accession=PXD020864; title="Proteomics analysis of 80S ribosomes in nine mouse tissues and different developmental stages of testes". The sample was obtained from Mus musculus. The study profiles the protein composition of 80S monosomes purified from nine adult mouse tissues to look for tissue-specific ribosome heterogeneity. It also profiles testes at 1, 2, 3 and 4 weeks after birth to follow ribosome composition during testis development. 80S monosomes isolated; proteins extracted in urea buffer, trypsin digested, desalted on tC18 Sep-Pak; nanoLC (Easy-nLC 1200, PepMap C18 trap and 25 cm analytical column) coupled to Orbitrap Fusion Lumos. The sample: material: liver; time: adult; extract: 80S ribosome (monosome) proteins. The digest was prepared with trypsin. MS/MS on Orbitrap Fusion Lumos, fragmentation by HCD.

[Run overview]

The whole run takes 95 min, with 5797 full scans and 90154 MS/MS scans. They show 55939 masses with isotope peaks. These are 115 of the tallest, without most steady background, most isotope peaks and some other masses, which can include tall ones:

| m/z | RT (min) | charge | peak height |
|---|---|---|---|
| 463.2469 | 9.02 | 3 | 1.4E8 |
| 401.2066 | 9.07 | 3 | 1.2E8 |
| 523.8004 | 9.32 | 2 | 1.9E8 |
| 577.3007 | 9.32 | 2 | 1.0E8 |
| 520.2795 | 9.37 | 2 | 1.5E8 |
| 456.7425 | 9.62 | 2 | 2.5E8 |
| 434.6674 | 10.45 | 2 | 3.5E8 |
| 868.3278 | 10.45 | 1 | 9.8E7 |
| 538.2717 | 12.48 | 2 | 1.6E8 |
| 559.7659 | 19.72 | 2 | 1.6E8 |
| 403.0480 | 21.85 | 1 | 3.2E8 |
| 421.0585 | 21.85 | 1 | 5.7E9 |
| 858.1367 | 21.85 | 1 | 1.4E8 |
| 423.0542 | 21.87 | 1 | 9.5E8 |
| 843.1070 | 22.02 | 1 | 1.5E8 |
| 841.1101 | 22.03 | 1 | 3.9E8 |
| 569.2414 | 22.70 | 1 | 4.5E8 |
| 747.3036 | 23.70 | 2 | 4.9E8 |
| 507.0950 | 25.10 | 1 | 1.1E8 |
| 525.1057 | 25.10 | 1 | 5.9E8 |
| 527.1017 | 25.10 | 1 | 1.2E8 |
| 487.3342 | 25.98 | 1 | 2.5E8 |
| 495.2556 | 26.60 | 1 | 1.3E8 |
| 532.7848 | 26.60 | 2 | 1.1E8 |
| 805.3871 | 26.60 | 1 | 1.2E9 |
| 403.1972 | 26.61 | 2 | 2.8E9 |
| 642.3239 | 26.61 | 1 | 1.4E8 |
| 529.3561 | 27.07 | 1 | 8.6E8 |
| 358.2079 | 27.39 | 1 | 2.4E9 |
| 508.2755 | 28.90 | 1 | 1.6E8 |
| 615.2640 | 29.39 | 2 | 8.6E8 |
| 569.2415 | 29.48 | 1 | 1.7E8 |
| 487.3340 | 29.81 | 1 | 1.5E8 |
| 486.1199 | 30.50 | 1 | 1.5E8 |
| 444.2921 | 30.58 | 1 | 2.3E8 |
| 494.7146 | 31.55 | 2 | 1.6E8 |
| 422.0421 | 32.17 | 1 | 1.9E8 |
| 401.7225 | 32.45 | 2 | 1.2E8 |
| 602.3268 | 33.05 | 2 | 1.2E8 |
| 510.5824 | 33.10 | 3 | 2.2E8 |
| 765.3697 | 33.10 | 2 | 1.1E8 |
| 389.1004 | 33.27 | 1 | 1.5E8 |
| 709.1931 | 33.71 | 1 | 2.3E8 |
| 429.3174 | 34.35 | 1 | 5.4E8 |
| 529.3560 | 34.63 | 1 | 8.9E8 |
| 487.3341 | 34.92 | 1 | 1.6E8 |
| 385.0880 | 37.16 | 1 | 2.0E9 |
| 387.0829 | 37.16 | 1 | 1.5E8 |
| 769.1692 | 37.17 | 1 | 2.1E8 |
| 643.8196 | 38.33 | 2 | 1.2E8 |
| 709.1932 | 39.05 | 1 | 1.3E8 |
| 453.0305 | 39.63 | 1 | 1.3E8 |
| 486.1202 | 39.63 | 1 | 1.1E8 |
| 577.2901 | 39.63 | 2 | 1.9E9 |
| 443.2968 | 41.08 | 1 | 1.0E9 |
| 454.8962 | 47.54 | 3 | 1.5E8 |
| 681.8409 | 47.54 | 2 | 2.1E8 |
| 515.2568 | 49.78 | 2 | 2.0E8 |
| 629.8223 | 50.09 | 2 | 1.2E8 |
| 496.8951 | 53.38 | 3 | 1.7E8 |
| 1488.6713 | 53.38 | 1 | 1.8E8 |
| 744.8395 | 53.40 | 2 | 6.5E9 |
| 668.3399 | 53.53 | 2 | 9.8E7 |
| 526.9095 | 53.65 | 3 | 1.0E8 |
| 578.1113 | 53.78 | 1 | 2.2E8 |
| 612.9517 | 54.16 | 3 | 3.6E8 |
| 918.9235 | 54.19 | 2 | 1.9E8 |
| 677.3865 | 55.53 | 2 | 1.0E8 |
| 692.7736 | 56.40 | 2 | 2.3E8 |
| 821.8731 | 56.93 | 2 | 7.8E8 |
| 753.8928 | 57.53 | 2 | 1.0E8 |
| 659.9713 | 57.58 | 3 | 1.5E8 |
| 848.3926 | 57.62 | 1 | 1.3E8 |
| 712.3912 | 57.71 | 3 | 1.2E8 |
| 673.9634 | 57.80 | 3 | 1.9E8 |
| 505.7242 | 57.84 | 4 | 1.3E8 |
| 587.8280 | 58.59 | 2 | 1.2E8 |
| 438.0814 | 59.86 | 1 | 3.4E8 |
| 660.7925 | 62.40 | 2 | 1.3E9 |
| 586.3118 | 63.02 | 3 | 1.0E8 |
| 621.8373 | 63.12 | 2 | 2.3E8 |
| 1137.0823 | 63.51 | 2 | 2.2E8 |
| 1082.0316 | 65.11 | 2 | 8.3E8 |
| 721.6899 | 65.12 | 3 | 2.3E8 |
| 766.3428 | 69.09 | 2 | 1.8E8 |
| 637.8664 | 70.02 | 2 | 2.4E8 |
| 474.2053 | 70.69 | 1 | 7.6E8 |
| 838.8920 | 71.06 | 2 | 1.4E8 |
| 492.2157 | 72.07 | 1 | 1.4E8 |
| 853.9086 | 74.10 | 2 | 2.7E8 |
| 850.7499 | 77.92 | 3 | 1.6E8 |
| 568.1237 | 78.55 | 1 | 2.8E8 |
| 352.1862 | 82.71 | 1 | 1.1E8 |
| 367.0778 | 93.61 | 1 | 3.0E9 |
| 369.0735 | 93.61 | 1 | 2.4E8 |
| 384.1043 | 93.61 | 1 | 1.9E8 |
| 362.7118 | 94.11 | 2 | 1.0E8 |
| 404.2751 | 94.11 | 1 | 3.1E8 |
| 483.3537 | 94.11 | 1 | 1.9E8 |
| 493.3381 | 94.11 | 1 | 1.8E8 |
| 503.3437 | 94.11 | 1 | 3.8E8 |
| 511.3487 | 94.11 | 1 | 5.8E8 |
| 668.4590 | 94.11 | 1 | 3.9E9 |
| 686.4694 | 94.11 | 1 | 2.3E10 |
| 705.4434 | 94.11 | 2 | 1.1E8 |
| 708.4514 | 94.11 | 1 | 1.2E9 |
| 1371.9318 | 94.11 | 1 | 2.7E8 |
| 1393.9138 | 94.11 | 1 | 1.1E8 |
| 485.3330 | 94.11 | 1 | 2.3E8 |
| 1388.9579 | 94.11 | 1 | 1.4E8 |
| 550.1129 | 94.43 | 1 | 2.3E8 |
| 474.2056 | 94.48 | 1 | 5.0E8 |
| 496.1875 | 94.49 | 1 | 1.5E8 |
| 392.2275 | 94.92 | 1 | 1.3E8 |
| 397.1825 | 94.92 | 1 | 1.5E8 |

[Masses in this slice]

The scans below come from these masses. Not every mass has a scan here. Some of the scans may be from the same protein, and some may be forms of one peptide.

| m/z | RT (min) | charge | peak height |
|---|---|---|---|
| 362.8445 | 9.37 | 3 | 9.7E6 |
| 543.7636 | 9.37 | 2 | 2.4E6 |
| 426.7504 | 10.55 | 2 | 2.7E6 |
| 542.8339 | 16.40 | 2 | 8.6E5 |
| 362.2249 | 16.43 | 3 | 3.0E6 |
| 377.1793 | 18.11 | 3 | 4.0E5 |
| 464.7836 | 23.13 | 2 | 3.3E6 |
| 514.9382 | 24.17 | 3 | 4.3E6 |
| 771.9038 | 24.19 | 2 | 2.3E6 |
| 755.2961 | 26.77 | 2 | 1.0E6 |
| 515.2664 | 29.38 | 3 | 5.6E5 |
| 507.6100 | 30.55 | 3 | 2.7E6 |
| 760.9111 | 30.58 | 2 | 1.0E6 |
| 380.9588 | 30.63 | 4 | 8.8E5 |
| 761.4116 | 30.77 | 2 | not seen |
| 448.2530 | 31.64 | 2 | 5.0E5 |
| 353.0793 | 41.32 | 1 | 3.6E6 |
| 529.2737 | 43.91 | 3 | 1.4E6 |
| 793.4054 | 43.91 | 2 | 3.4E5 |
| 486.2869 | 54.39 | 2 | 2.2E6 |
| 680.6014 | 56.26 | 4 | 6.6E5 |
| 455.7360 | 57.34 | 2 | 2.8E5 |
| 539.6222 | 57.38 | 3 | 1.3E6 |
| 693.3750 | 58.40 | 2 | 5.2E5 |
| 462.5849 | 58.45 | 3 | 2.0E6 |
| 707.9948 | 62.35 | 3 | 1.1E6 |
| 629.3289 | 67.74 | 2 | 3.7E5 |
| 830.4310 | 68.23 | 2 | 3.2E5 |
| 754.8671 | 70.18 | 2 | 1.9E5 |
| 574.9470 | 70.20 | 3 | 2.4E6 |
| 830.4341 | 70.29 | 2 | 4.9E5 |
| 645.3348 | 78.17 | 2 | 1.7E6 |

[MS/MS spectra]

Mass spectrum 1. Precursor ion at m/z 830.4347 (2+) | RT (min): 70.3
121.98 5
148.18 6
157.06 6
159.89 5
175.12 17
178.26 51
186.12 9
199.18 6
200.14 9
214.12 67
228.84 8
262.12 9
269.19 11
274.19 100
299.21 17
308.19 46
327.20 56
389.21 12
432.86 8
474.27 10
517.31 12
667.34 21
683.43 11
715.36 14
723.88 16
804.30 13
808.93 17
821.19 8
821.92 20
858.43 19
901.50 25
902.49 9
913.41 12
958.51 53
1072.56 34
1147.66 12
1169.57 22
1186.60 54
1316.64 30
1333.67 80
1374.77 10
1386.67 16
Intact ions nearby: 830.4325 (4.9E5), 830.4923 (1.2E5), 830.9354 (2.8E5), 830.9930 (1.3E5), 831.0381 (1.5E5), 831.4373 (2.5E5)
Peak labels:
mz,ion
175.12,y(1)
186.12,a(2)
214.12,b(2)
262.12,internal FN
274.19,y(2)
299.21,a(3)
327.20,b(3)
389.21,y(3)
474.27,b(4)
517.31,y(4)
667.34,y(11) 2+
715.36,y(12)-NH3 2+
723.88,y(12) 2+
821.92,parent-NH3 2+
901.50,y(7)
958.51,y(8)
1072.56,y(9)
1169.57,y(10)-NH3
1186.60,y(10)
1316.64,y(11)-NH3
1333.67,y(11)
1386.67,b(12)
Top candidate: [+43.0058]-GIIFNNGPTWKDVR
Assignment confidence: probable, 85%
Competing matches: none of these [unlikely, 15%]

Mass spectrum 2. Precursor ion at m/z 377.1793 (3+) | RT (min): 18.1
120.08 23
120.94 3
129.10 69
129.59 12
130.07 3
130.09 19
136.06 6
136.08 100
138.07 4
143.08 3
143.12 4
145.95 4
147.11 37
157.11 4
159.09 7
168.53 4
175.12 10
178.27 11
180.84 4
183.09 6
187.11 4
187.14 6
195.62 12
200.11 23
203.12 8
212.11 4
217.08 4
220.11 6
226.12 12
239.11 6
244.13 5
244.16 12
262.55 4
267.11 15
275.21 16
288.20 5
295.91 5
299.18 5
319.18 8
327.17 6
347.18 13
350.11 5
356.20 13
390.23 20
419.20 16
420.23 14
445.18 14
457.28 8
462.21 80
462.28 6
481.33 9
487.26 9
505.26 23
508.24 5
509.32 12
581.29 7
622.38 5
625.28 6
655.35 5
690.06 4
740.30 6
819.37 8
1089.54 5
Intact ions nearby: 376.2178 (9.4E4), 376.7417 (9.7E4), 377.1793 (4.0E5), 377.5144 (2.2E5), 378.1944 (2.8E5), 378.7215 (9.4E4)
Peak labels:
mz,ion
120.08,imm. F
129.10,y(1)-H2O
129.59,y(2)-NH3 2+
130.09,y(1)-NH3
136.08,imm. Y
147.11,y(1)
187.11,y(3)-NH3 2+
195.62,y(3) 2+
200.11,b(1)
244.13,y(4)-H2O 2+
275.21,y(2)
319.18,a(2)
347.18,b(2)
390.23,y(3)
445.18,b(3)-NH3
462.21,b(3)
505.26,y(4)
625.28,b(4)
740.30,b(5)
Top candidate: [+43.0058]-RFDYDDKK
Assignment confidence: probable, 85%
Competing matches: none of these [unlikely, 15%]

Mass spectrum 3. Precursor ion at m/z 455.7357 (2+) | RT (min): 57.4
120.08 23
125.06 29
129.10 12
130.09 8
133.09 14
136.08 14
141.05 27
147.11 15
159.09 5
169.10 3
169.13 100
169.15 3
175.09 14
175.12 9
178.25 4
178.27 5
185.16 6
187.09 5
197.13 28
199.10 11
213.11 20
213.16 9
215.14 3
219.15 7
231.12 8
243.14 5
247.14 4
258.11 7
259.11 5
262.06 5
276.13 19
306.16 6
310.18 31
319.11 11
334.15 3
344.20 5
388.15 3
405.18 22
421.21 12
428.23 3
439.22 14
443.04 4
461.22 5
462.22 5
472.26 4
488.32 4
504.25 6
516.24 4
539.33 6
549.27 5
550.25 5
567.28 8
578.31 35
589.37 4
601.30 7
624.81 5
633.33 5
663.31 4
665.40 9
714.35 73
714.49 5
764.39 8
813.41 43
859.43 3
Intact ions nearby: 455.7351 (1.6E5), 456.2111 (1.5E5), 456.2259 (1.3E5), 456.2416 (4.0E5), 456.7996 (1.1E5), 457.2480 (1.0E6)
Peak labels:
mz,ion
120.08,imm. F
129.10,y(1)-H2O
130.09,y(1)-NH3
136.08,imm. Y
147.11,y(1)
169.13,a(2)
197.13,b(2)
219.15,internal VF-CO
247.14,internal VF
258.11,internal QE
276.13,internal FQ
310.18,y(2)
344.20,b(3)
405.18,internal FQE
439.22,y(3)
472.26,b(4)
504.25,internal VFQE
549.27,y(4)-H2O
550.25,y(4)-NH3
567.28,y(4)
601.30,b(5)
714.35,y(5)
813.41,y(6)
Top candidate: PVFQEYK
Assignment confidence: confident, 99%
Competing matches: -

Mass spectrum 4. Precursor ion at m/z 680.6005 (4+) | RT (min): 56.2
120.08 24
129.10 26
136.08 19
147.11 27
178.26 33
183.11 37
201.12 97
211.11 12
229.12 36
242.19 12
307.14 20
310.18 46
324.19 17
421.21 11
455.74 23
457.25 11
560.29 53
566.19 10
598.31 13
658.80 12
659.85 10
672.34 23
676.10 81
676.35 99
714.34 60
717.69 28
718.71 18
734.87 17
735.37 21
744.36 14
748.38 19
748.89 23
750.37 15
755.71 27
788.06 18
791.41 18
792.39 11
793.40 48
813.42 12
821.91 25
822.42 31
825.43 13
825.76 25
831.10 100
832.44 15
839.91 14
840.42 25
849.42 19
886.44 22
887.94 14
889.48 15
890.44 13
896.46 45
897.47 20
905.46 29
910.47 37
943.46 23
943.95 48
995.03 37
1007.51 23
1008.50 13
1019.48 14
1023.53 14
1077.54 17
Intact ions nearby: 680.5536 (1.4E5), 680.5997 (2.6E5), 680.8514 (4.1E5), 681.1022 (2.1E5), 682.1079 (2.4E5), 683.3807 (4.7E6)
Compared with scan 3, this peptide measures about 1808.92 Da heavier. The peaks in common include that scan's y(1), y(2), y(5) and y(6).
Peak labels:
mz,ion
120.08,imm. F
129.10,y(1)-H2O
136.08,imm. Y
147.11,y(1)
201.12,a(2)
211.11,b(2)-H2O
229.12,b(2)
310.18,y(2)
324.19,b(3)-H2O
421.21,y(3)-H2O
455.74,y(7) 2+
598.31,y(10) 2+
676.10,parent-H2O 4+
676.35,y(11) 2+
714.34,y(5)
717.69,y(18) 3+
748.38,y(13) 2+
748.89,y(13) 2+ iso1
755.71,y(19) 3+
791.41,b(14) 2+
793.40,y(20) 3+
813.42,y(6)
821.91,y(14) 2+
822.42,y(14) 2+ iso1
831.10,y(21) 3+
839.91,b(15)-H2O 2+
840.42,b(15)-NH3 2+
886.44,y(15) 2+
896.46,b(16)-H2O 2+
905.46,b(16) 2+
910.47,y(7)
943.46,y(16) 2+
995.03,b(18)-NH3 2+
1007.51,y(17) 2+
Top candidate: EVLLNHKNEFSGRGDIPVFQEYK
Assignment confidence: confident, 99%
Competing matches: -

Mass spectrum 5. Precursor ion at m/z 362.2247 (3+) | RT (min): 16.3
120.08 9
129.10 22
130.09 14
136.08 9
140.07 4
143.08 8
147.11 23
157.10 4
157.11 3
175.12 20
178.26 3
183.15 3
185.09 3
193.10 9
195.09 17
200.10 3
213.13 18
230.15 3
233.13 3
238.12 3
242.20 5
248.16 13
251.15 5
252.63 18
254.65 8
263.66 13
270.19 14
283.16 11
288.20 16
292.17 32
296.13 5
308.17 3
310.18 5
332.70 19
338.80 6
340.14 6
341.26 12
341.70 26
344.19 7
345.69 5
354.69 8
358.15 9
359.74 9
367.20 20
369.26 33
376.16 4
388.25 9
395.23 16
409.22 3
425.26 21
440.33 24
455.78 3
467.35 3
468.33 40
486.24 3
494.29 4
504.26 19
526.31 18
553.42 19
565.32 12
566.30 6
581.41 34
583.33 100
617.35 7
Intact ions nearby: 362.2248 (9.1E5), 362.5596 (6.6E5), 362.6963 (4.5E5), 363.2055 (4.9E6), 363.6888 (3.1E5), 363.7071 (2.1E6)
Peak labels:
mz,ion
129.10,y(1)-H2O
130.09,y(1)-NH3
136.08,imm. Y
147.11,y(1)
242.20,a(2)
252.63,y(4) 2+
270.19,b(2)
308.17,internal LHG
310.18,y(2)
341.26,a(3)
358.15,internal HGY
359.74,b(6) 2+
367.20,y(3)
369.26,b(3)
388.25,b(7) 2+
440.33,a(4)
468.33,b(4)
504.26,y(4)
553.42,a(5)
581.41,b(5)
617.35,y(5)
Top candidate: RIVVLHGYK
Assignment confidence: confident, 99%
Competing matches: -

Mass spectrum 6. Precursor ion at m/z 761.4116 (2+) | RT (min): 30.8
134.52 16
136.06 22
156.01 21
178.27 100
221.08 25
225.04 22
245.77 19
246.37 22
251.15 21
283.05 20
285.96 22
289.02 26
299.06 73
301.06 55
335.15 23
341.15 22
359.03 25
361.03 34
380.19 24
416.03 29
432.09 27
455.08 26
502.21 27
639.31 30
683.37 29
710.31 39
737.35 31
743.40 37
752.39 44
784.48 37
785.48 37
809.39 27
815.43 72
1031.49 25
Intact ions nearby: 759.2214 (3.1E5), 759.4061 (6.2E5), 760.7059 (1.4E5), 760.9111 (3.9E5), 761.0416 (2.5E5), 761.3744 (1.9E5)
Peak labels:
mz,ion
251.15,b(2)
380.19,b(3)
737.35,b(6)
752.39,parent-NH3 2+
784.48,y(7)
785.48,y(7) iso1
Top candidate: LHEEIDRVIGPSR with an M+1 precursor
Assignment confidence: possible, 60%
Competing matches: none of these [possible, 40%]

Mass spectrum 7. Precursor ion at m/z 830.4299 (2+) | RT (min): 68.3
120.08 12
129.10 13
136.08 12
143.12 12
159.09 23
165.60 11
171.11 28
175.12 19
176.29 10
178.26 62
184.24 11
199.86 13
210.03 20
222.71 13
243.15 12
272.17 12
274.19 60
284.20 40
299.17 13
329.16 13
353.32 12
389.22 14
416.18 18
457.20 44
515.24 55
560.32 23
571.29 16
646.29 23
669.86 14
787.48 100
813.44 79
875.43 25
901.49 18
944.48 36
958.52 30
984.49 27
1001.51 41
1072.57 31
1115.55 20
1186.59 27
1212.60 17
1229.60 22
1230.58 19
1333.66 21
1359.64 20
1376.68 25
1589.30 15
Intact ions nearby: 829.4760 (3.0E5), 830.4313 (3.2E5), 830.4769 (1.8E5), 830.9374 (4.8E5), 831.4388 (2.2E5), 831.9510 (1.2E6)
The same precursor as scan 1, but 2 min earlier. A modification may sit on another residue here, which would move the fragments between the two sites. The peaks in common include that scan's y(1), y(2) and y(3).
Peak labels:
mz,ion
120.08,imm. F
143.12,a(2)
159.09,imm. W
171.11,b(2)
175.12,y(1)
274.19,y(2)
284.20,b(3)
389.22,y(3)
560.32,y(4)
813.44,b(8)
944.48,y(7)
984.49,y(8)-NH3
1001.51,y(8)
1115.55,y(9)
1212.60,y(10)-NH3
1229.60,y(10)
1359.64,y(11)-NH3
1376.68,y(11)
Top candidate: GIIFNNGPTWK[+43.0058]DVR
Assignment confidence: probable, 90%
Competing matches: -

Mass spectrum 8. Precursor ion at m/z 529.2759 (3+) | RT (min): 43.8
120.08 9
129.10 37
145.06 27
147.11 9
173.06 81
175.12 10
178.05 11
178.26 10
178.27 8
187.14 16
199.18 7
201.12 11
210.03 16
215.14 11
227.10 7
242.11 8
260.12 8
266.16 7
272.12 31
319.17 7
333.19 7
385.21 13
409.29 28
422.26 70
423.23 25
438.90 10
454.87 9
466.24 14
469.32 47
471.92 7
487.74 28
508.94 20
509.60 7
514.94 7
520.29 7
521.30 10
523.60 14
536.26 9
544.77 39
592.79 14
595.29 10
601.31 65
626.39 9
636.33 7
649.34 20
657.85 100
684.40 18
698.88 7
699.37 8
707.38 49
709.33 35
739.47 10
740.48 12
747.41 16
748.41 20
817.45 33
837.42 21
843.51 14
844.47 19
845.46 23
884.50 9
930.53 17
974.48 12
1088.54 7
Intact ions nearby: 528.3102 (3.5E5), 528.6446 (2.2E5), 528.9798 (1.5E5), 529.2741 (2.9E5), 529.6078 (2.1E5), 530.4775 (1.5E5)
Peak labels:
mz,ion
120.08,imm. F
145.06,a(1)
173.06,b(1)
175.12,y(1)
266.16,internal HK
272.12,b(2)
319.17,y(3)
385.21,b(3)
438.90,y(11) 3+
466.24,y(4)
471.92,y(12) 3+
487.74,y(8) 2+
523.60,parent-NH3 3+
536.26,y(9)-NH3 2+
544.77,y(9) 2+
592.79,y(10)-NH3 2+
595.29,y(5)
601.31,y(10) 2+
649.34,y(11)-NH3 2+
657.85,y(11) 2+
698.88,y(12)-NH3 2+
707.38,y(12) 2+
709.33,y(6)
837.42,y(7)
974.48,y(8)
1088.54,y(9)
Top candidate: [+43.0058]-EVLLNHKNEFSGR
Assignment confidence: probable, 90%
Competing matches: -

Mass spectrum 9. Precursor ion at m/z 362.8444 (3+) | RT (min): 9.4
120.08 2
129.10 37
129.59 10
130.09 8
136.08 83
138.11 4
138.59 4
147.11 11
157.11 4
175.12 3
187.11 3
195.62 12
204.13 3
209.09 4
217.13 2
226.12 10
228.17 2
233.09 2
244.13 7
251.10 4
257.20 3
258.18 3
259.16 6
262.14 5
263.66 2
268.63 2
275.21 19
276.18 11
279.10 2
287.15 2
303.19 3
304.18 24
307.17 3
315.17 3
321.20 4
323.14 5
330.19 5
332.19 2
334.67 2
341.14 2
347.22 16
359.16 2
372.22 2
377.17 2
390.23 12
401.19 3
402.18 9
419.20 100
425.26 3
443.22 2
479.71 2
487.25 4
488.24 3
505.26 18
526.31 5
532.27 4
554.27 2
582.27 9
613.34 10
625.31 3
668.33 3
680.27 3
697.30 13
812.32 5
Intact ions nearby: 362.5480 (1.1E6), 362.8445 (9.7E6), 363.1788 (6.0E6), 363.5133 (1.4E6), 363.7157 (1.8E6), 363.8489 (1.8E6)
Relative to scan 2, this peptide measures about 43.00 Da lighter. The peaks in common include scan 2's y(1), y(2), y(3), y(3) 2+ and y(4). Shifted by that mass: scan 2's b(2) to 304.18, b(3) to 419.20, b(4) to 582.27, b(5) to 697.30.
Peak labels:
mz,ion
120.08,imm. F
129.10,y(1)-H2O
129.59,y(2)-NH3 2+
130.09,y(1)-NH3
136.08,imm. Y
138.11,y(2) 2+
147.11,y(1)
187.11,y(3)-NH3 2+
195.62,y(3) 2+
244.13,y(4)-H2O 2+
251.10,internal DY-CO
257.20,y(2)-H2O
258.18,y(2)-NH3
275.21,y(2)
276.18,a(2)
279.10,internal DY
287.15,b(2)-NH3
304.18,b(2)
334.67,y(5) 2+
359.16,internal DDK
372.22,y(3)-H2O
390.23,y(3)
401.19,b(3)-H2O
402.18,b(3)-NH3
419.20,b(3)
487.25,y(4)-H2O
505.26,y(4)
554.27,a(4)
582.27,b(4)
668.33,y(5)
680.27,b(5)-NH3
697.30,b(5)
812.32,b(6)
Top candidate: RFDYDDKK
Assignment confidence: confident, 99%
Competing matches: -

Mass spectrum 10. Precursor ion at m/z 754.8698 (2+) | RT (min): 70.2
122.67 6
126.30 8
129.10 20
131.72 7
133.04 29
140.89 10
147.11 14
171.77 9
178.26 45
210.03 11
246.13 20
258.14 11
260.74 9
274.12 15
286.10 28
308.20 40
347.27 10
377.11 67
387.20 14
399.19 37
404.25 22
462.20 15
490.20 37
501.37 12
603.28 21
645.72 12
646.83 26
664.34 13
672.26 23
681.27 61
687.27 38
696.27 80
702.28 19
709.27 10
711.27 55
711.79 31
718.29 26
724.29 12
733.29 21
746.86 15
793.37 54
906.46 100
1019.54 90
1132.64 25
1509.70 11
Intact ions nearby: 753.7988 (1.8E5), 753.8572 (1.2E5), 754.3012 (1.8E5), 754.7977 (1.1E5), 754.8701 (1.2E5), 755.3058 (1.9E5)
Peak labels:
mz,ion
129.10,y(1)-H2O
133.04,imm. C(cam)
147.11,y(1)
258.14,y(2)-H2O
377.11,b(3)
404.25,y(3)
462.20,a(4)
490.20,b(4)
603.28,b(5)
646.83,y(10) 2+
664.34,y(5)
793.37,y(6)
906.46,y(7)
1019.54,y(8)
1132.64,y(9)
Top candidate: TDC[+57.0215]LLIEMEKEK
Assignment confidence: confident, 99%
Competing matches: -

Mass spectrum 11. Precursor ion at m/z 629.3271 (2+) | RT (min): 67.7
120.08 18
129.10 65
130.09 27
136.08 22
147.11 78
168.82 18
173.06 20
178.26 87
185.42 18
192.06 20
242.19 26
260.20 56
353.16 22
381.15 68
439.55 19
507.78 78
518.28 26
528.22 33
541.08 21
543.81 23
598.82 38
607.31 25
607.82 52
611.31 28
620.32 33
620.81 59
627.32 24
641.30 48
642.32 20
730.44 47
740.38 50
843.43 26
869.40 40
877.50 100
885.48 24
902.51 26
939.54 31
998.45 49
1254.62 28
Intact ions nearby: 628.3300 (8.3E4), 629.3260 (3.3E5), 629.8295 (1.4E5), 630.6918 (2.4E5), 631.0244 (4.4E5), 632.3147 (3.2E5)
Peak labels:
mz,ion
120.08,imm. F
129.10,y(1)-H2O
130.09,y(1)-NH3
147.11,y(1)
173.06,b(1)
242.19,y(2)-H2O
260.20,y(2)
353.16,a(3)
381.15,b(3)
507.78,y(8) 2+
518.28,y(4)
528.22,b(4)
620.32,parent-H2O 2+
620.81,parent-NH3 2+
641.30,b(5)
730.44,y(6)
740.38,b(6)
869.40,b(7)
877.50,y(7)
998.45,b(8)
Top candidate: [+43.0058]-EAHFLVEELK
Assignment confidence: probable, 90%
Competing matches: -

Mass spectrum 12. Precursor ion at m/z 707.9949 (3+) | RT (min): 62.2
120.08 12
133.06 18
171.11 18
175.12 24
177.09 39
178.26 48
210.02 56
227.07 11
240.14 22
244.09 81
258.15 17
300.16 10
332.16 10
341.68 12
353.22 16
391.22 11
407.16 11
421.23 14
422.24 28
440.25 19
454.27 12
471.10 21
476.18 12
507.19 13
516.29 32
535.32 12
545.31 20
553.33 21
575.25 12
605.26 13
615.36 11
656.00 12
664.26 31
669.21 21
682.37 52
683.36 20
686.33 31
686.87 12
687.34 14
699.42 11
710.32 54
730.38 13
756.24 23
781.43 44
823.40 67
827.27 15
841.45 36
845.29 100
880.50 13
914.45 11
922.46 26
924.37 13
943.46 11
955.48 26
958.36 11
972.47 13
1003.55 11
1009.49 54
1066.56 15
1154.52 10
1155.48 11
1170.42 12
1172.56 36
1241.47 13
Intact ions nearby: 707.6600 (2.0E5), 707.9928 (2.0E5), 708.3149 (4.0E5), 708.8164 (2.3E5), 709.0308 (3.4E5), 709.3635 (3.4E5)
Peak labels:
mz,ion
175.12,y(1)
341.68,y(5) 2+
391.22,y(6) 2+
545.31,y(4)
664.26,b(5)
682.37,y(5)
686.33,parent-CH4SO 3+
781.43,y(6)
880.50,y(7)
924.37,b(7)
1066.56,y(9)
1170.42,b(9)
1241.47,b(10)
Top candidate: DRMNM[+15.9949]PYMDAVVHEIQR with an M+1 precursor
Assignment confidence: possible, 55%
Competing matches: DRM[+15.9949]NMPYMDAVVHEIQR with an M+1 precursor [possible, 40%]
These differ only in where the modification sits.

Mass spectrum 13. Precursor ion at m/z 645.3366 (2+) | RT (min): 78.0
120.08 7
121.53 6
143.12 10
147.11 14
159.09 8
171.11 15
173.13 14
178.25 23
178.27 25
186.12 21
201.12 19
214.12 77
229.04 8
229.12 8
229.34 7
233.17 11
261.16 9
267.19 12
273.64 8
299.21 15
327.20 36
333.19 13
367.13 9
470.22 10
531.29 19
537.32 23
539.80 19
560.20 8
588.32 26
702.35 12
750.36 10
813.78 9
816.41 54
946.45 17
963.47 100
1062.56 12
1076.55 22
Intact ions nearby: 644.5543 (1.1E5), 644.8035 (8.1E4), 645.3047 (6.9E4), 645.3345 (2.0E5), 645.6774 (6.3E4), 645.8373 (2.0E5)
Compared with scan 1, the neutral mass is about 370.20 Da lighter. Shared peaks include scan 1's b(2) and b(3). Shifted by that mass: scan 1's y(4) to 147.11 (y(1) here), y(7) to 531.29 (y(4) here), y(10) to 816.41 (y(7) here), y(11) to 963.47 (y(8) here).
Peak labels:
mz,ion
120.08,imm. F
147.11,y(1)
159.09,imm. W
186.12,a(2)
214.12,b(2)
233.17,internal IF-CO
261.16,internal IF
299.21,a(3)
327.20,b(3)
333.19,y(2)
531.29,y(4)
588.32,b(5)
702.35,b(6)
816.41,y(7)
963.47,y(8)
1076.55,y(9)
Top candidate: [+43.0058]-GIIFNNGPTWK
Assignment confidence: probable, 90%
Competing matches: -

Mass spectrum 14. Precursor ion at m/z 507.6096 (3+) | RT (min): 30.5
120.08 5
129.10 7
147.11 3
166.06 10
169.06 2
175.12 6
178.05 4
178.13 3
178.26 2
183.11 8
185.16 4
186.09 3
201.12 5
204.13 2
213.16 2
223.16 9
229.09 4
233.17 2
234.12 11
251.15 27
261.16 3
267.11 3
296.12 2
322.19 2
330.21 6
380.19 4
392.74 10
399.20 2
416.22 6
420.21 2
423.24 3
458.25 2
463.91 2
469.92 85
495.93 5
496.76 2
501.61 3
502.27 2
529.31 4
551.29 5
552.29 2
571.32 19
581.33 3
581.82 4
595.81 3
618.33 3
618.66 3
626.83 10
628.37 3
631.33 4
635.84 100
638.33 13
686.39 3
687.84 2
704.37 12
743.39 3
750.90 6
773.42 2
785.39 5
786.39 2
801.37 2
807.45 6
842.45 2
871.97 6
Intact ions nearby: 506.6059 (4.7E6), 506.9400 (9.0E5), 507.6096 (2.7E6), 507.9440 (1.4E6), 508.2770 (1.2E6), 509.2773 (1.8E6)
Peak labels:
mz,ion
175.12,y(1)
185.16,internal VI-CO
213.16,internal VI
223.16,a(2)
251.15,b(2)
267.11,internal HE
380.19,b(3)
392.74,y(7) 2+
399.20,y(4)-NH3
416.22,y(4)
469.92,y(12) 3+
496.76,b(8) 2+
501.61,parent-H2O 3+
529.31,y(5)
571.32,y(10) 2+
626.83,y(11)-H2O 2+
635.84,y(11) 2+
704.37,y(12) 2+
Top candidate: LHEEIDRVIGPSR
Assignment confidence: confident, 99%
Competing matches: -
Likely co-fragmented peptide: GGNFSQTFR, 2+, precursor 507.24. Ions: b(3) 229.09, y(2) 322.19, y(3) 423.24, y(4) 551.29, y(5) 638.33, y(6) 785.39

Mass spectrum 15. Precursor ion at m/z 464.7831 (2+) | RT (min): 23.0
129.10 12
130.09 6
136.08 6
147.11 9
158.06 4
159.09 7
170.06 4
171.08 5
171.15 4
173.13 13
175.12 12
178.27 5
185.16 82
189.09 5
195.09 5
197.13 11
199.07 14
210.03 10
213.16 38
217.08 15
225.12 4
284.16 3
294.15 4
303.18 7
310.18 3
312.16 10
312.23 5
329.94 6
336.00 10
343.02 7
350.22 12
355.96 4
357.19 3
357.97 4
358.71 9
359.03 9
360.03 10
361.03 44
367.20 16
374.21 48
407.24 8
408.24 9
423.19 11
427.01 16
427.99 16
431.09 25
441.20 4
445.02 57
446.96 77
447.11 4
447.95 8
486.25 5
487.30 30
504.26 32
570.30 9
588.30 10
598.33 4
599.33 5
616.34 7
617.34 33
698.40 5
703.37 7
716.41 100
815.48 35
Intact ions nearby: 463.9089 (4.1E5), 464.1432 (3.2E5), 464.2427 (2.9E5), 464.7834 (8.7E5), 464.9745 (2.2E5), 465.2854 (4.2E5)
Against scan 5, the neutral mass is about 156.10 Da lighter. Shared peaks include that scan's y(1), y(2), y(3), y(4) and y(5). Shifted by that mass: scan 5's b(3) to 213.16 (b(2) here), b(4) to 312.23 (b(3) here).
Peak labels:
mz,ion
129.10,y(1)-H2O
130.09,y(1)-NH3
136.08,imm. Y
147.11,y(1)
185.16,a(2)
213.16,b(2)
310.18,y(2)
312.23,b(3)
350.22,internal VLH
358.71,y(6) 2+
367.20,y(3)
407.24,internal VLHG
408.24,y(7) 2+
486.25,y(4)-H2O
504.26,y(4)
617.34,y(5)
716.41,y(6)
815.48,y(7)
Top candidate: IVVLHGYK
Assignment confidence: confident, 99%
Competing matches: -

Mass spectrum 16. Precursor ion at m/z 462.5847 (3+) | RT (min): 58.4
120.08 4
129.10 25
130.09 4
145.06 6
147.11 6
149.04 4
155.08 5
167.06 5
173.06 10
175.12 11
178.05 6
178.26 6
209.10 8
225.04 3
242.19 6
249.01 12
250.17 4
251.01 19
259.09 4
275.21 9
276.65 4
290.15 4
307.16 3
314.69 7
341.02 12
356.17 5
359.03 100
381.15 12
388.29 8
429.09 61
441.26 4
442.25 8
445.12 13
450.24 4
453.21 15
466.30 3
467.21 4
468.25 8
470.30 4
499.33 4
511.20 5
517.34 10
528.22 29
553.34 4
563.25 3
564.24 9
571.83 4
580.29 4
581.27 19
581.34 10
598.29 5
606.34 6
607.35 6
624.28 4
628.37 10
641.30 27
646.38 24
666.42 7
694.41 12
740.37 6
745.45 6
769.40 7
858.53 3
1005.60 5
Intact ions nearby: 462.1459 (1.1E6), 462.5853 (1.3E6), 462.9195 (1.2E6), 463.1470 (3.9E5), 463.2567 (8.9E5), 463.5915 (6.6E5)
Relative to scan 11, this peptide measures about 128.09 Da heavier. Shared peaks include that scan's b(1), b(3), b(4), b(5), b(6) and y(1). Shifted by that mass, divided by the ion's charge: that scan's y(2) to 388.29 (y(3) here), y(4) to 646.38 (y(5) here), y(6) to 858.53 (y(7) here), y(7) to 1005.60 (y(8) here), y(8) 2+ to 571.83 (y(9) 2+ here).
Peak labels:
mz,ion
120.08,imm. F
129.10,y(1)-H2O
130.09,y(1)-NH3
145.06,a(1)
147.11,y(1)
173.06,b(1)
250.17,y(4)-H2O 2+
275.21,y(2)
314.69,y(5)-H2O 2+
356.17,internal AHF
381.15,b(3)
388.29,y(3)
499.33,y(4)-H2O
517.34,y(4)
528.22,b(4)
571.83,y(9) 2+
607.35,y(10) 2+
628.37,y(5)-H2O
641.30,b(5)
646.38,y(5)
740.37,b(6)
745.45,y(6)
858.53,y(7)
1005.60,y(8)
Top candidate: [+43.0058]-EAHFLVEELKK
Assignment confidence: probable, 90%
Competing matches: -

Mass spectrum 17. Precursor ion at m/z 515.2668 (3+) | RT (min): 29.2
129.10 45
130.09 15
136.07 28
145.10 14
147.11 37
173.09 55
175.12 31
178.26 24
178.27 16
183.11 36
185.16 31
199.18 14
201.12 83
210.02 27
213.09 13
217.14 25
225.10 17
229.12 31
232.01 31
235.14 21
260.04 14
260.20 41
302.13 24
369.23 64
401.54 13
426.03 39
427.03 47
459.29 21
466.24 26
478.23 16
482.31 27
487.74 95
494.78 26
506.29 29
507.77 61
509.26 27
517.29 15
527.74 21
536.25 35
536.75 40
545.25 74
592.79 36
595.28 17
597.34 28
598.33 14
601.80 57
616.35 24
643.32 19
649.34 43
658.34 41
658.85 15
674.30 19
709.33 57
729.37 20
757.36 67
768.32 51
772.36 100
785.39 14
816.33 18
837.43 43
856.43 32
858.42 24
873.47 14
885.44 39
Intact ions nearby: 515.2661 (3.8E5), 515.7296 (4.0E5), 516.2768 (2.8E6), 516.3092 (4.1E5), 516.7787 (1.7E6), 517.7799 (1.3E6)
Compared with scan 8, the neutral mass is about 42.03 Da lighter. The peaks in common include scan 8's y(1), y(4), y(5), y(6), y(7) and y(8) 2+.
Peak labels:
mz,ion
175.12,y(1)
201.12,a(2)
229.12,b(2)
401.54,y(10) 3+
466.24,y(4)
487.74,y(8) 2+
509.26,parent-H2O 3+
536.25,y(9)-H2O 2+
536.75,y(9)-NH3 2+
545.25,y(9) 2+
592.79,y(10)-H2O 2+
595.28,y(5)
601.80,y(10) 2+
649.34,y(11)-H2O 2+
658.34,y(11) 2+
709.33,y(6)
837.43,y(7)
Top candidate: EVLLN[+0.9840]HKNEFSGR
Assignment confidence: confident, 99%
Competing matches: -

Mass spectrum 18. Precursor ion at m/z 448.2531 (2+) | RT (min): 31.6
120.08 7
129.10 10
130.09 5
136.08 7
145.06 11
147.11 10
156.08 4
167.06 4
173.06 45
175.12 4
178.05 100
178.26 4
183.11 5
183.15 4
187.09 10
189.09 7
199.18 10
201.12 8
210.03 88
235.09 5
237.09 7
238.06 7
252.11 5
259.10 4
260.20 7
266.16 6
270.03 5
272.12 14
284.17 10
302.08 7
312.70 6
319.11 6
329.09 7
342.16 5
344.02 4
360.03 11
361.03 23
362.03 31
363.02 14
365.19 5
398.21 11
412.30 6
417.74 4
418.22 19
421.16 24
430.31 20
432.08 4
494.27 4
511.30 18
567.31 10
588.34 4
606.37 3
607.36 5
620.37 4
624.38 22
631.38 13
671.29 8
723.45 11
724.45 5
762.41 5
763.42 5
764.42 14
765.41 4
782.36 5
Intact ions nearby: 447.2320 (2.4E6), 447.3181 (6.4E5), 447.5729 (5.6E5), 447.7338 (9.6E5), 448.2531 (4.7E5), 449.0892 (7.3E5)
Compared with scan 8, this peptide measures about 690.31 Da lighter. The peaks in common include that scan's b(1) and b(2). Shifted by that mass, divided by the ion's charge: that scan's y(8) to 284.17 (y(2) here), y(9) to 398.21 (y(3) here), y(11) 2+ to 312.70 (y(5) 2+ here).
Peak labels:
mz,ion
129.10,y(1)-H2O
130.09,y(1)-NH3
145.06,a(1)
147.11,y(1)
173.06,b(1)
266.16,y(2)-H2O
272.12,b(2)
284.17,y(2)
312.70,y(5) 2+
365.19,internal LNH
398.21,y(3)
494.27,y(4)-NH3
511.30,y(4)
607.36,y(5)-NH3
624.38,y(5)
723.45,y(6)
Top candidate: [+43.0058]-EVLLNHK
Assignment confidence: probable, 90%
Competing matches: -

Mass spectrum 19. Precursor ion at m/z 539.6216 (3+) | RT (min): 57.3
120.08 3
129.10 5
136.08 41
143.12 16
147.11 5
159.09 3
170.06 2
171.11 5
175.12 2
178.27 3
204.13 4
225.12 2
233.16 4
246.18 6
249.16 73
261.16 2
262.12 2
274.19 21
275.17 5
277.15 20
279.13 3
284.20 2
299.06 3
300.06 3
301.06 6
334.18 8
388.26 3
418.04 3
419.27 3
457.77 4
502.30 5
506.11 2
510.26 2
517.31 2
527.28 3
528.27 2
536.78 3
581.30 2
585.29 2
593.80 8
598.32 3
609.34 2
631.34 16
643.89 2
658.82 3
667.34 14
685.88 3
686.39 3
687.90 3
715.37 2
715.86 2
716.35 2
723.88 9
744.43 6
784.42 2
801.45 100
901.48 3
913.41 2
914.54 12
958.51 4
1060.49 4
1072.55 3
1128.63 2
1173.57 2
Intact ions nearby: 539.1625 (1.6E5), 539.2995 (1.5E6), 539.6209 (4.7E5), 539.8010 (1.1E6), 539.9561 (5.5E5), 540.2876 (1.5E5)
Relative to scan 7, this peptide measures about 43.00 Da lighter. The peaks in common include scan 7's b(2), b(3), y(1) and y(2). Shifted by that mass: that scan's y(4) to 517.31, y(7) to 901.48, y(8) to 958.51, y(9) to 1072.55.
Peak labels:
mz,ion
120.08,imm. F
143.12,a(2)
159.09,imm. W
171.11,b(2)
175.12,y(1)
274.19,y(2)
284.20,b(3)
517.31,y(4)
528.27,b(5)-NH3
536.78,y(9) 2+
585.29,y(10)-NH3 2+
593.80,y(10) 2+
658.82,y(11)-NH3 2+
667.34,y(11) 2+
715.37,y(12)-NH3 2+
723.88,y(12) 2+
901.48,y(7)
958.51,y(8)
1072.55,y(9)
Top candidate: GIIFNNGPTWKDVR
Assignment confidence: confident, 99%
Competing matches: -
Likely co-fragmented peptide: YLGIENLAGK, 2+, precursor 539.30. Ions: y(1) 147.11, y(2) 204.13, b(2) 277.15, b(3) 334.18, y(4) 388.26, y(5) 502.30, y(6) 631.34, y(7) 744.43, y(8) 801.45

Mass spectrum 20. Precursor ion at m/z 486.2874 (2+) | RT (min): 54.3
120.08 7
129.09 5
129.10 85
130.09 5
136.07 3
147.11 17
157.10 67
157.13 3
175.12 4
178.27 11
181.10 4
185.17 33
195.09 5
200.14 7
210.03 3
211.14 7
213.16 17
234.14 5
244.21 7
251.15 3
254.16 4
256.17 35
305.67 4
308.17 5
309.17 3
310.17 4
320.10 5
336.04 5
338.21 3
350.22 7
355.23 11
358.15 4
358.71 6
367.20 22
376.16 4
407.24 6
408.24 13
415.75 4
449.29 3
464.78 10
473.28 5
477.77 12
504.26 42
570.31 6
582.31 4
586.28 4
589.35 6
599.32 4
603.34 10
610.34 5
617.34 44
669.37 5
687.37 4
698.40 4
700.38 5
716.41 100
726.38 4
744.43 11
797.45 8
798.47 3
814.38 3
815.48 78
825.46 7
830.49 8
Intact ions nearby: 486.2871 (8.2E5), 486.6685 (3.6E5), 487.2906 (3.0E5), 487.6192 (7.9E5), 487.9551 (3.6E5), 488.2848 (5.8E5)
Against scan 15, the neutral mass is about 43.01 Da heavier. Shared peaks include scan 15's y(2), y(3), y(4), y(5), y(6), y(6) 2+, y(7) and y(7) 2+. Moved by the same mass: that scan's b(2) to 256.17, b(3) to 355.23.
Peak labels:
mz,ion
129.10,a(1)
130.09,y(1)-NH3
136.07,imm. Y
147.11,y(1)
157.10,b(1)
185.17,internal VL-CO
195.09,internal HG
213.16,internal VL
251.15,internal LH
256.17,b(2)
308.17,internal LHG
309.17,y(5) 2+
310.17,y(2)
350.22,internal VLH
355.23,b(3)
358.71,y(6) 2+
367.20,y(3)
407.24,internal VLHG
408.24,y(7) 2+
449.29,internal VVLH
477.77,parent-NH3 2+
504.26,y(4)
617.34,y(5)
716.41,y(6)
815.48,y(7)
825.46,b(7)
Top candidate: [+43.0058]-IVVLHGYK
Assignment confidence: probable, 85%
Competing matches: none of these [unlikely, 15%]

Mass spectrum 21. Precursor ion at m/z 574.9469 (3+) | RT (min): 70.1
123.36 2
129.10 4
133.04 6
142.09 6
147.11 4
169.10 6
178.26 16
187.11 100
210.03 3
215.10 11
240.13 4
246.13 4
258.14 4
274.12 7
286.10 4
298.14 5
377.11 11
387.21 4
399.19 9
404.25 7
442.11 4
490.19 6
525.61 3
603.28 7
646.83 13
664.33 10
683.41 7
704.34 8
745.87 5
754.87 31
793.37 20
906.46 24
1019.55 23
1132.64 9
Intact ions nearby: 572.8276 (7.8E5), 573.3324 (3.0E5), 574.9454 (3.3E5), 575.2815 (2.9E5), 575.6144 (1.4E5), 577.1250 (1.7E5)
Against scan 10, this peptide measures about 214.09 Da heavier. The two peak together, so the shorter may have broken off the longer in the ion source. Shared peaks include that scan's y(1), y(3), y(5), y(6), y(7), y(8), y(9) and y(10) 2+.
Peak labels:
mz,ion
129.10,y(1)-H2O
133.04,imm. C(cam)
147.11,y(1)
187.11,a(2)
215.10,b(2)
246.13,internal C[+57.0215]L-CO
258.14,y(2)-H2O
274.12,internal C[+57.0215]L
298.14,b(3)-H2O
377.11,internal TDC[+57.0215]
387.21,internal C[+57.0215]LL
404.25,y(3)
490.19,internal TDC[+57.0215]L
646.83,y(10) 2+
664.33,y(5)
704.34,y(11) 2+
745.87,y(12)-H2O 2+
754.87,y(12) 2+
793.37,y(6)
906.46,y(7)
1019.55,y(8)
1132.64,y(9)
Top candidate: DVTDC[+57.0215]LLIEMEKEK
Assignment confidence: confident, 99%
Competing matches: -

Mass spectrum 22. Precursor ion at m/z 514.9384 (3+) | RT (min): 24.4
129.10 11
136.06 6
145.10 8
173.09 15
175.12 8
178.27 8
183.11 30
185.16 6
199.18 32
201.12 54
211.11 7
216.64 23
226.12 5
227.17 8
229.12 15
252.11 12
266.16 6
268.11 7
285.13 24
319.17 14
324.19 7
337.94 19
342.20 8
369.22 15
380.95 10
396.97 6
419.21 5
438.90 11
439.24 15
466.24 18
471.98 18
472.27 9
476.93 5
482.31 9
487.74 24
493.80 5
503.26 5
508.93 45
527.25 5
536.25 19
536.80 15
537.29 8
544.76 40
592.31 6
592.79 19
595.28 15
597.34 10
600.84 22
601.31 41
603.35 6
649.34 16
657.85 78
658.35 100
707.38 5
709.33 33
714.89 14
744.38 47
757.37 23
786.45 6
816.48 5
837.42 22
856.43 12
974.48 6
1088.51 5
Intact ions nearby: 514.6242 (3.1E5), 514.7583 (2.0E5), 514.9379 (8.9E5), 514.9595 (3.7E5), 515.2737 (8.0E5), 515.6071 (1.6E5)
Compared with scan 17, this peptide measures about 0.99 Da lighter. Recurring here: that scan's b(2), y(1), y(4), y(5), y(6), y(7) and y(8) 2+. Shifted by that mass, divided by the ion's charge: that scan's y(9) 2+ to 544.76, y(10) 2+ to 601.31, y(11) 2+ to 657.85.
Peak labels:
mz,ion
175.12,y(1)
199.18,internal LL-CO
201.12,a(2)
211.11,b(2)-H2O
227.17,internal LL
229.12,b(2)
252.11,internal NH
266.16,internal HK
319.17,y(3)
324.19,b(3)-H2O
342.20,b(3)
419.21,y(7) 2+
438.90,y(11) 3+
439.24,y(11) 3+ iso1
466.24,y(4)
487.74,y(8) 2+
508.93,parent-H2O 3+
536.25,y(9)-NH3 2+
544.76,y(9) 2+
592.79,y(10)-NH3 2+
595.28,y(5)
601.31,y(10) 2+
649.34,y(11)-NH3 2+
657.85,y(11) 2+
658.35,y(11) 2+ iso1
707.38,y(12) 2+
709.33,y(6)
816.48,b(7)-H2O
837.42,y(7)
974.48,y(8)
1088.51,y(9)
Top candidate: EVLLNHKNEFSGR
Assignment confidence: confident, 99%
Competing matches: -
Likely co-fragmented peptide: TAVC[+57.0215]DIPPR, 2+, precursor 514.76. Ions: b(2) 173.09, y(3) 369.22, y(4) 482.31, y(5) 597.34, y(6) 757.37, y(7) 856.43

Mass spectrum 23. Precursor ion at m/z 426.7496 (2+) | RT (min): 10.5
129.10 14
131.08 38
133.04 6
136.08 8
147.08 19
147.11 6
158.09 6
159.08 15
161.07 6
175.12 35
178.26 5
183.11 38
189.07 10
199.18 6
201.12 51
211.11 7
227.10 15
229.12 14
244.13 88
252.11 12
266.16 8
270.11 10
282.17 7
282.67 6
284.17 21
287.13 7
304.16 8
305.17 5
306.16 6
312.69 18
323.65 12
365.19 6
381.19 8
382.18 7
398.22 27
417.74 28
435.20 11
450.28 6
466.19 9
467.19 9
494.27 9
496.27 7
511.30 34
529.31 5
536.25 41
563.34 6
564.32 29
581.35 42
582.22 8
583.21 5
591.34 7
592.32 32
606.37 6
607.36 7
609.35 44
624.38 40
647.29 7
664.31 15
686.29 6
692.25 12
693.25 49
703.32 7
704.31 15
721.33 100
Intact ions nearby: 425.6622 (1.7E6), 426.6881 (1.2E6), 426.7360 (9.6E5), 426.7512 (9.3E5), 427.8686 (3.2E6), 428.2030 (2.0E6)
Against scan 18, this peptide measures about 43.01 Da lighter. Recurring here: that scan's y(1), y(2), y(3), y(4), y(5) and y(5) 2+. Moved by the same mass: that scan's b(2) to 229.12.
Peak labels:
mz,ion
129.10,y(1)-H2O
147.11,y(1)
201.12,a(2)
211.11,b(2)-H2O
229.12,b(2)
266.16,y(2)-H2O
284.17,y(2)
312.69,y(5) 2+
365.19,internal LNH
381.19,y(3)-NH3
398.22,y(3)
494.27,y(4)-NH3
511.30,y(4)
607.36,y(5)-NH3
624.38,y(5)
Top candidate: EVLLNHK
Assignment confidence: confident, 99%
Competing matches: -
Likely co-fragmented peptide: MGQTMER, 2+, precursor 426.69. Ions: y(1) 175.12, b(2) 189.07, y(3) 435.20, y(4) 536.25, y(5) 664.31, y(6) 721.33

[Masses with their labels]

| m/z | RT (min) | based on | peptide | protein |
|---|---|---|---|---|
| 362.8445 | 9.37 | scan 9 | RFDYDDKK | Cyp2e1 |
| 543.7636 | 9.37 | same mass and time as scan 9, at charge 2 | RFDYDDKK | Cyp2e1 |
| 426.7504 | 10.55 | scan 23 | EVLLNHK | Cyp2e1 |
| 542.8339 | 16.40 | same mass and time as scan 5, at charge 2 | RIVVLHGYK | Cyp2e1 |
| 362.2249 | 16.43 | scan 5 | RIVVLHGYK | Cyp2e1 |
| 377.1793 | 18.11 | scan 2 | [+43.0058]-RFDYDDKK | Cyp2e1 |
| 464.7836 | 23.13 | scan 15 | IVVLHGYK | Cyp2e1 |
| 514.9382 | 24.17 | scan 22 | EVLLNHKNEFSGR | Cyp2e1 |
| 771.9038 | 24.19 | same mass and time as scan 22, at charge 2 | EVLLNHKNEFSGR | Cyp2e1 |
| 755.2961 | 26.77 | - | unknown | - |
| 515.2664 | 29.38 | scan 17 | EVLLN[+0.9840]HKNEFSGR | Cyp2e1 |
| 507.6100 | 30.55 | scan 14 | LHEEIDRVIGPSR | Cyp2e1 |
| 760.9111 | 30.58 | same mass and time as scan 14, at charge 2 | LHEEIDRVIGPSR | Cyp2e1 |
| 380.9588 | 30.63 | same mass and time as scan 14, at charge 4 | LHEEIDRVIGPSR | Cyp2e1 |
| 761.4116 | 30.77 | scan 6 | LHEEIDRVIGPSR with an M+1 precursor (uncertain) | Cyp2e1, if the peptide is right |
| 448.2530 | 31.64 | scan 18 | [+43.0058]-EVLLNHK | Cyp2e1 |
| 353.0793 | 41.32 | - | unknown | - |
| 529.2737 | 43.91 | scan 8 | [+43.0058]-EVLLNHKNEFSGR | Cyp2e1 |
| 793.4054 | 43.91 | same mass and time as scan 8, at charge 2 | [+43.0058]-EVLLNHKNEFSGR | Cyp2e1 |
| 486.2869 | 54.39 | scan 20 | [+43.0058]-IVVLHGYK | Cyp2e1 |
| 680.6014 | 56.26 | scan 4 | EVLLNHKNEFSGRGDIPVFQEYK | Cyp2e1 |
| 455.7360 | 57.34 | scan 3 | PVFQEYK | Cyp2e1 |
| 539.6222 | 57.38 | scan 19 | GIIFNNGPTWKDVR | Cyp2e1 |
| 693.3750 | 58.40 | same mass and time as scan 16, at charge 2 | [+43.0058]-EAHFLVEELKK | Cyp2e1 |
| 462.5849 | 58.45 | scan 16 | [+43.0058]-EAHFLVEELKK | Cyp2e1 |
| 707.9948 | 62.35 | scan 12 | DRMNM[+15.9949]PYMDAVVHEIQR with an M+1 precursor (site uncertain) | Cyp2e1 |
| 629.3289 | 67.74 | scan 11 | [+43.0058]-EAHFLVEELK | Cyp2e1 |
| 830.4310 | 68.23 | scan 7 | GIIFNNGPTWK[+43.0058]DVR | Cyp2e1 |
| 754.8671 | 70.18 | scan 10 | TDC[+57.0215]LLIEMEKEK | Cyp2e1 |
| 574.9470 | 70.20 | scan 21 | DVTDC[+57.0215]LLIEMEKEK | Cyp2e1 |
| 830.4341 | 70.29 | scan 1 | [+43.0058]-GIIFNNGPTWKDVR | Cyp2e1 |
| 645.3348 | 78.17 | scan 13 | [+43.0058]-GIIFNNGPTWK | Cyp2e1 |

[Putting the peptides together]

- Scans 1, 2, 3, 4, 5, 7, 8, 9, 10, 11, 12, 13, 14, 15, 16, 17, 18, 19, 20, 21, 22 and 23: 15 peptides of Cytochrome P450 2E1 (Cyp2e1, Q05421). These scans cover residues 76-84, 88-110, 113-126, 150-160, 188-195, 264-277, 325-337 and 343-359 of its 493 residues. Scan 6 may belong here too.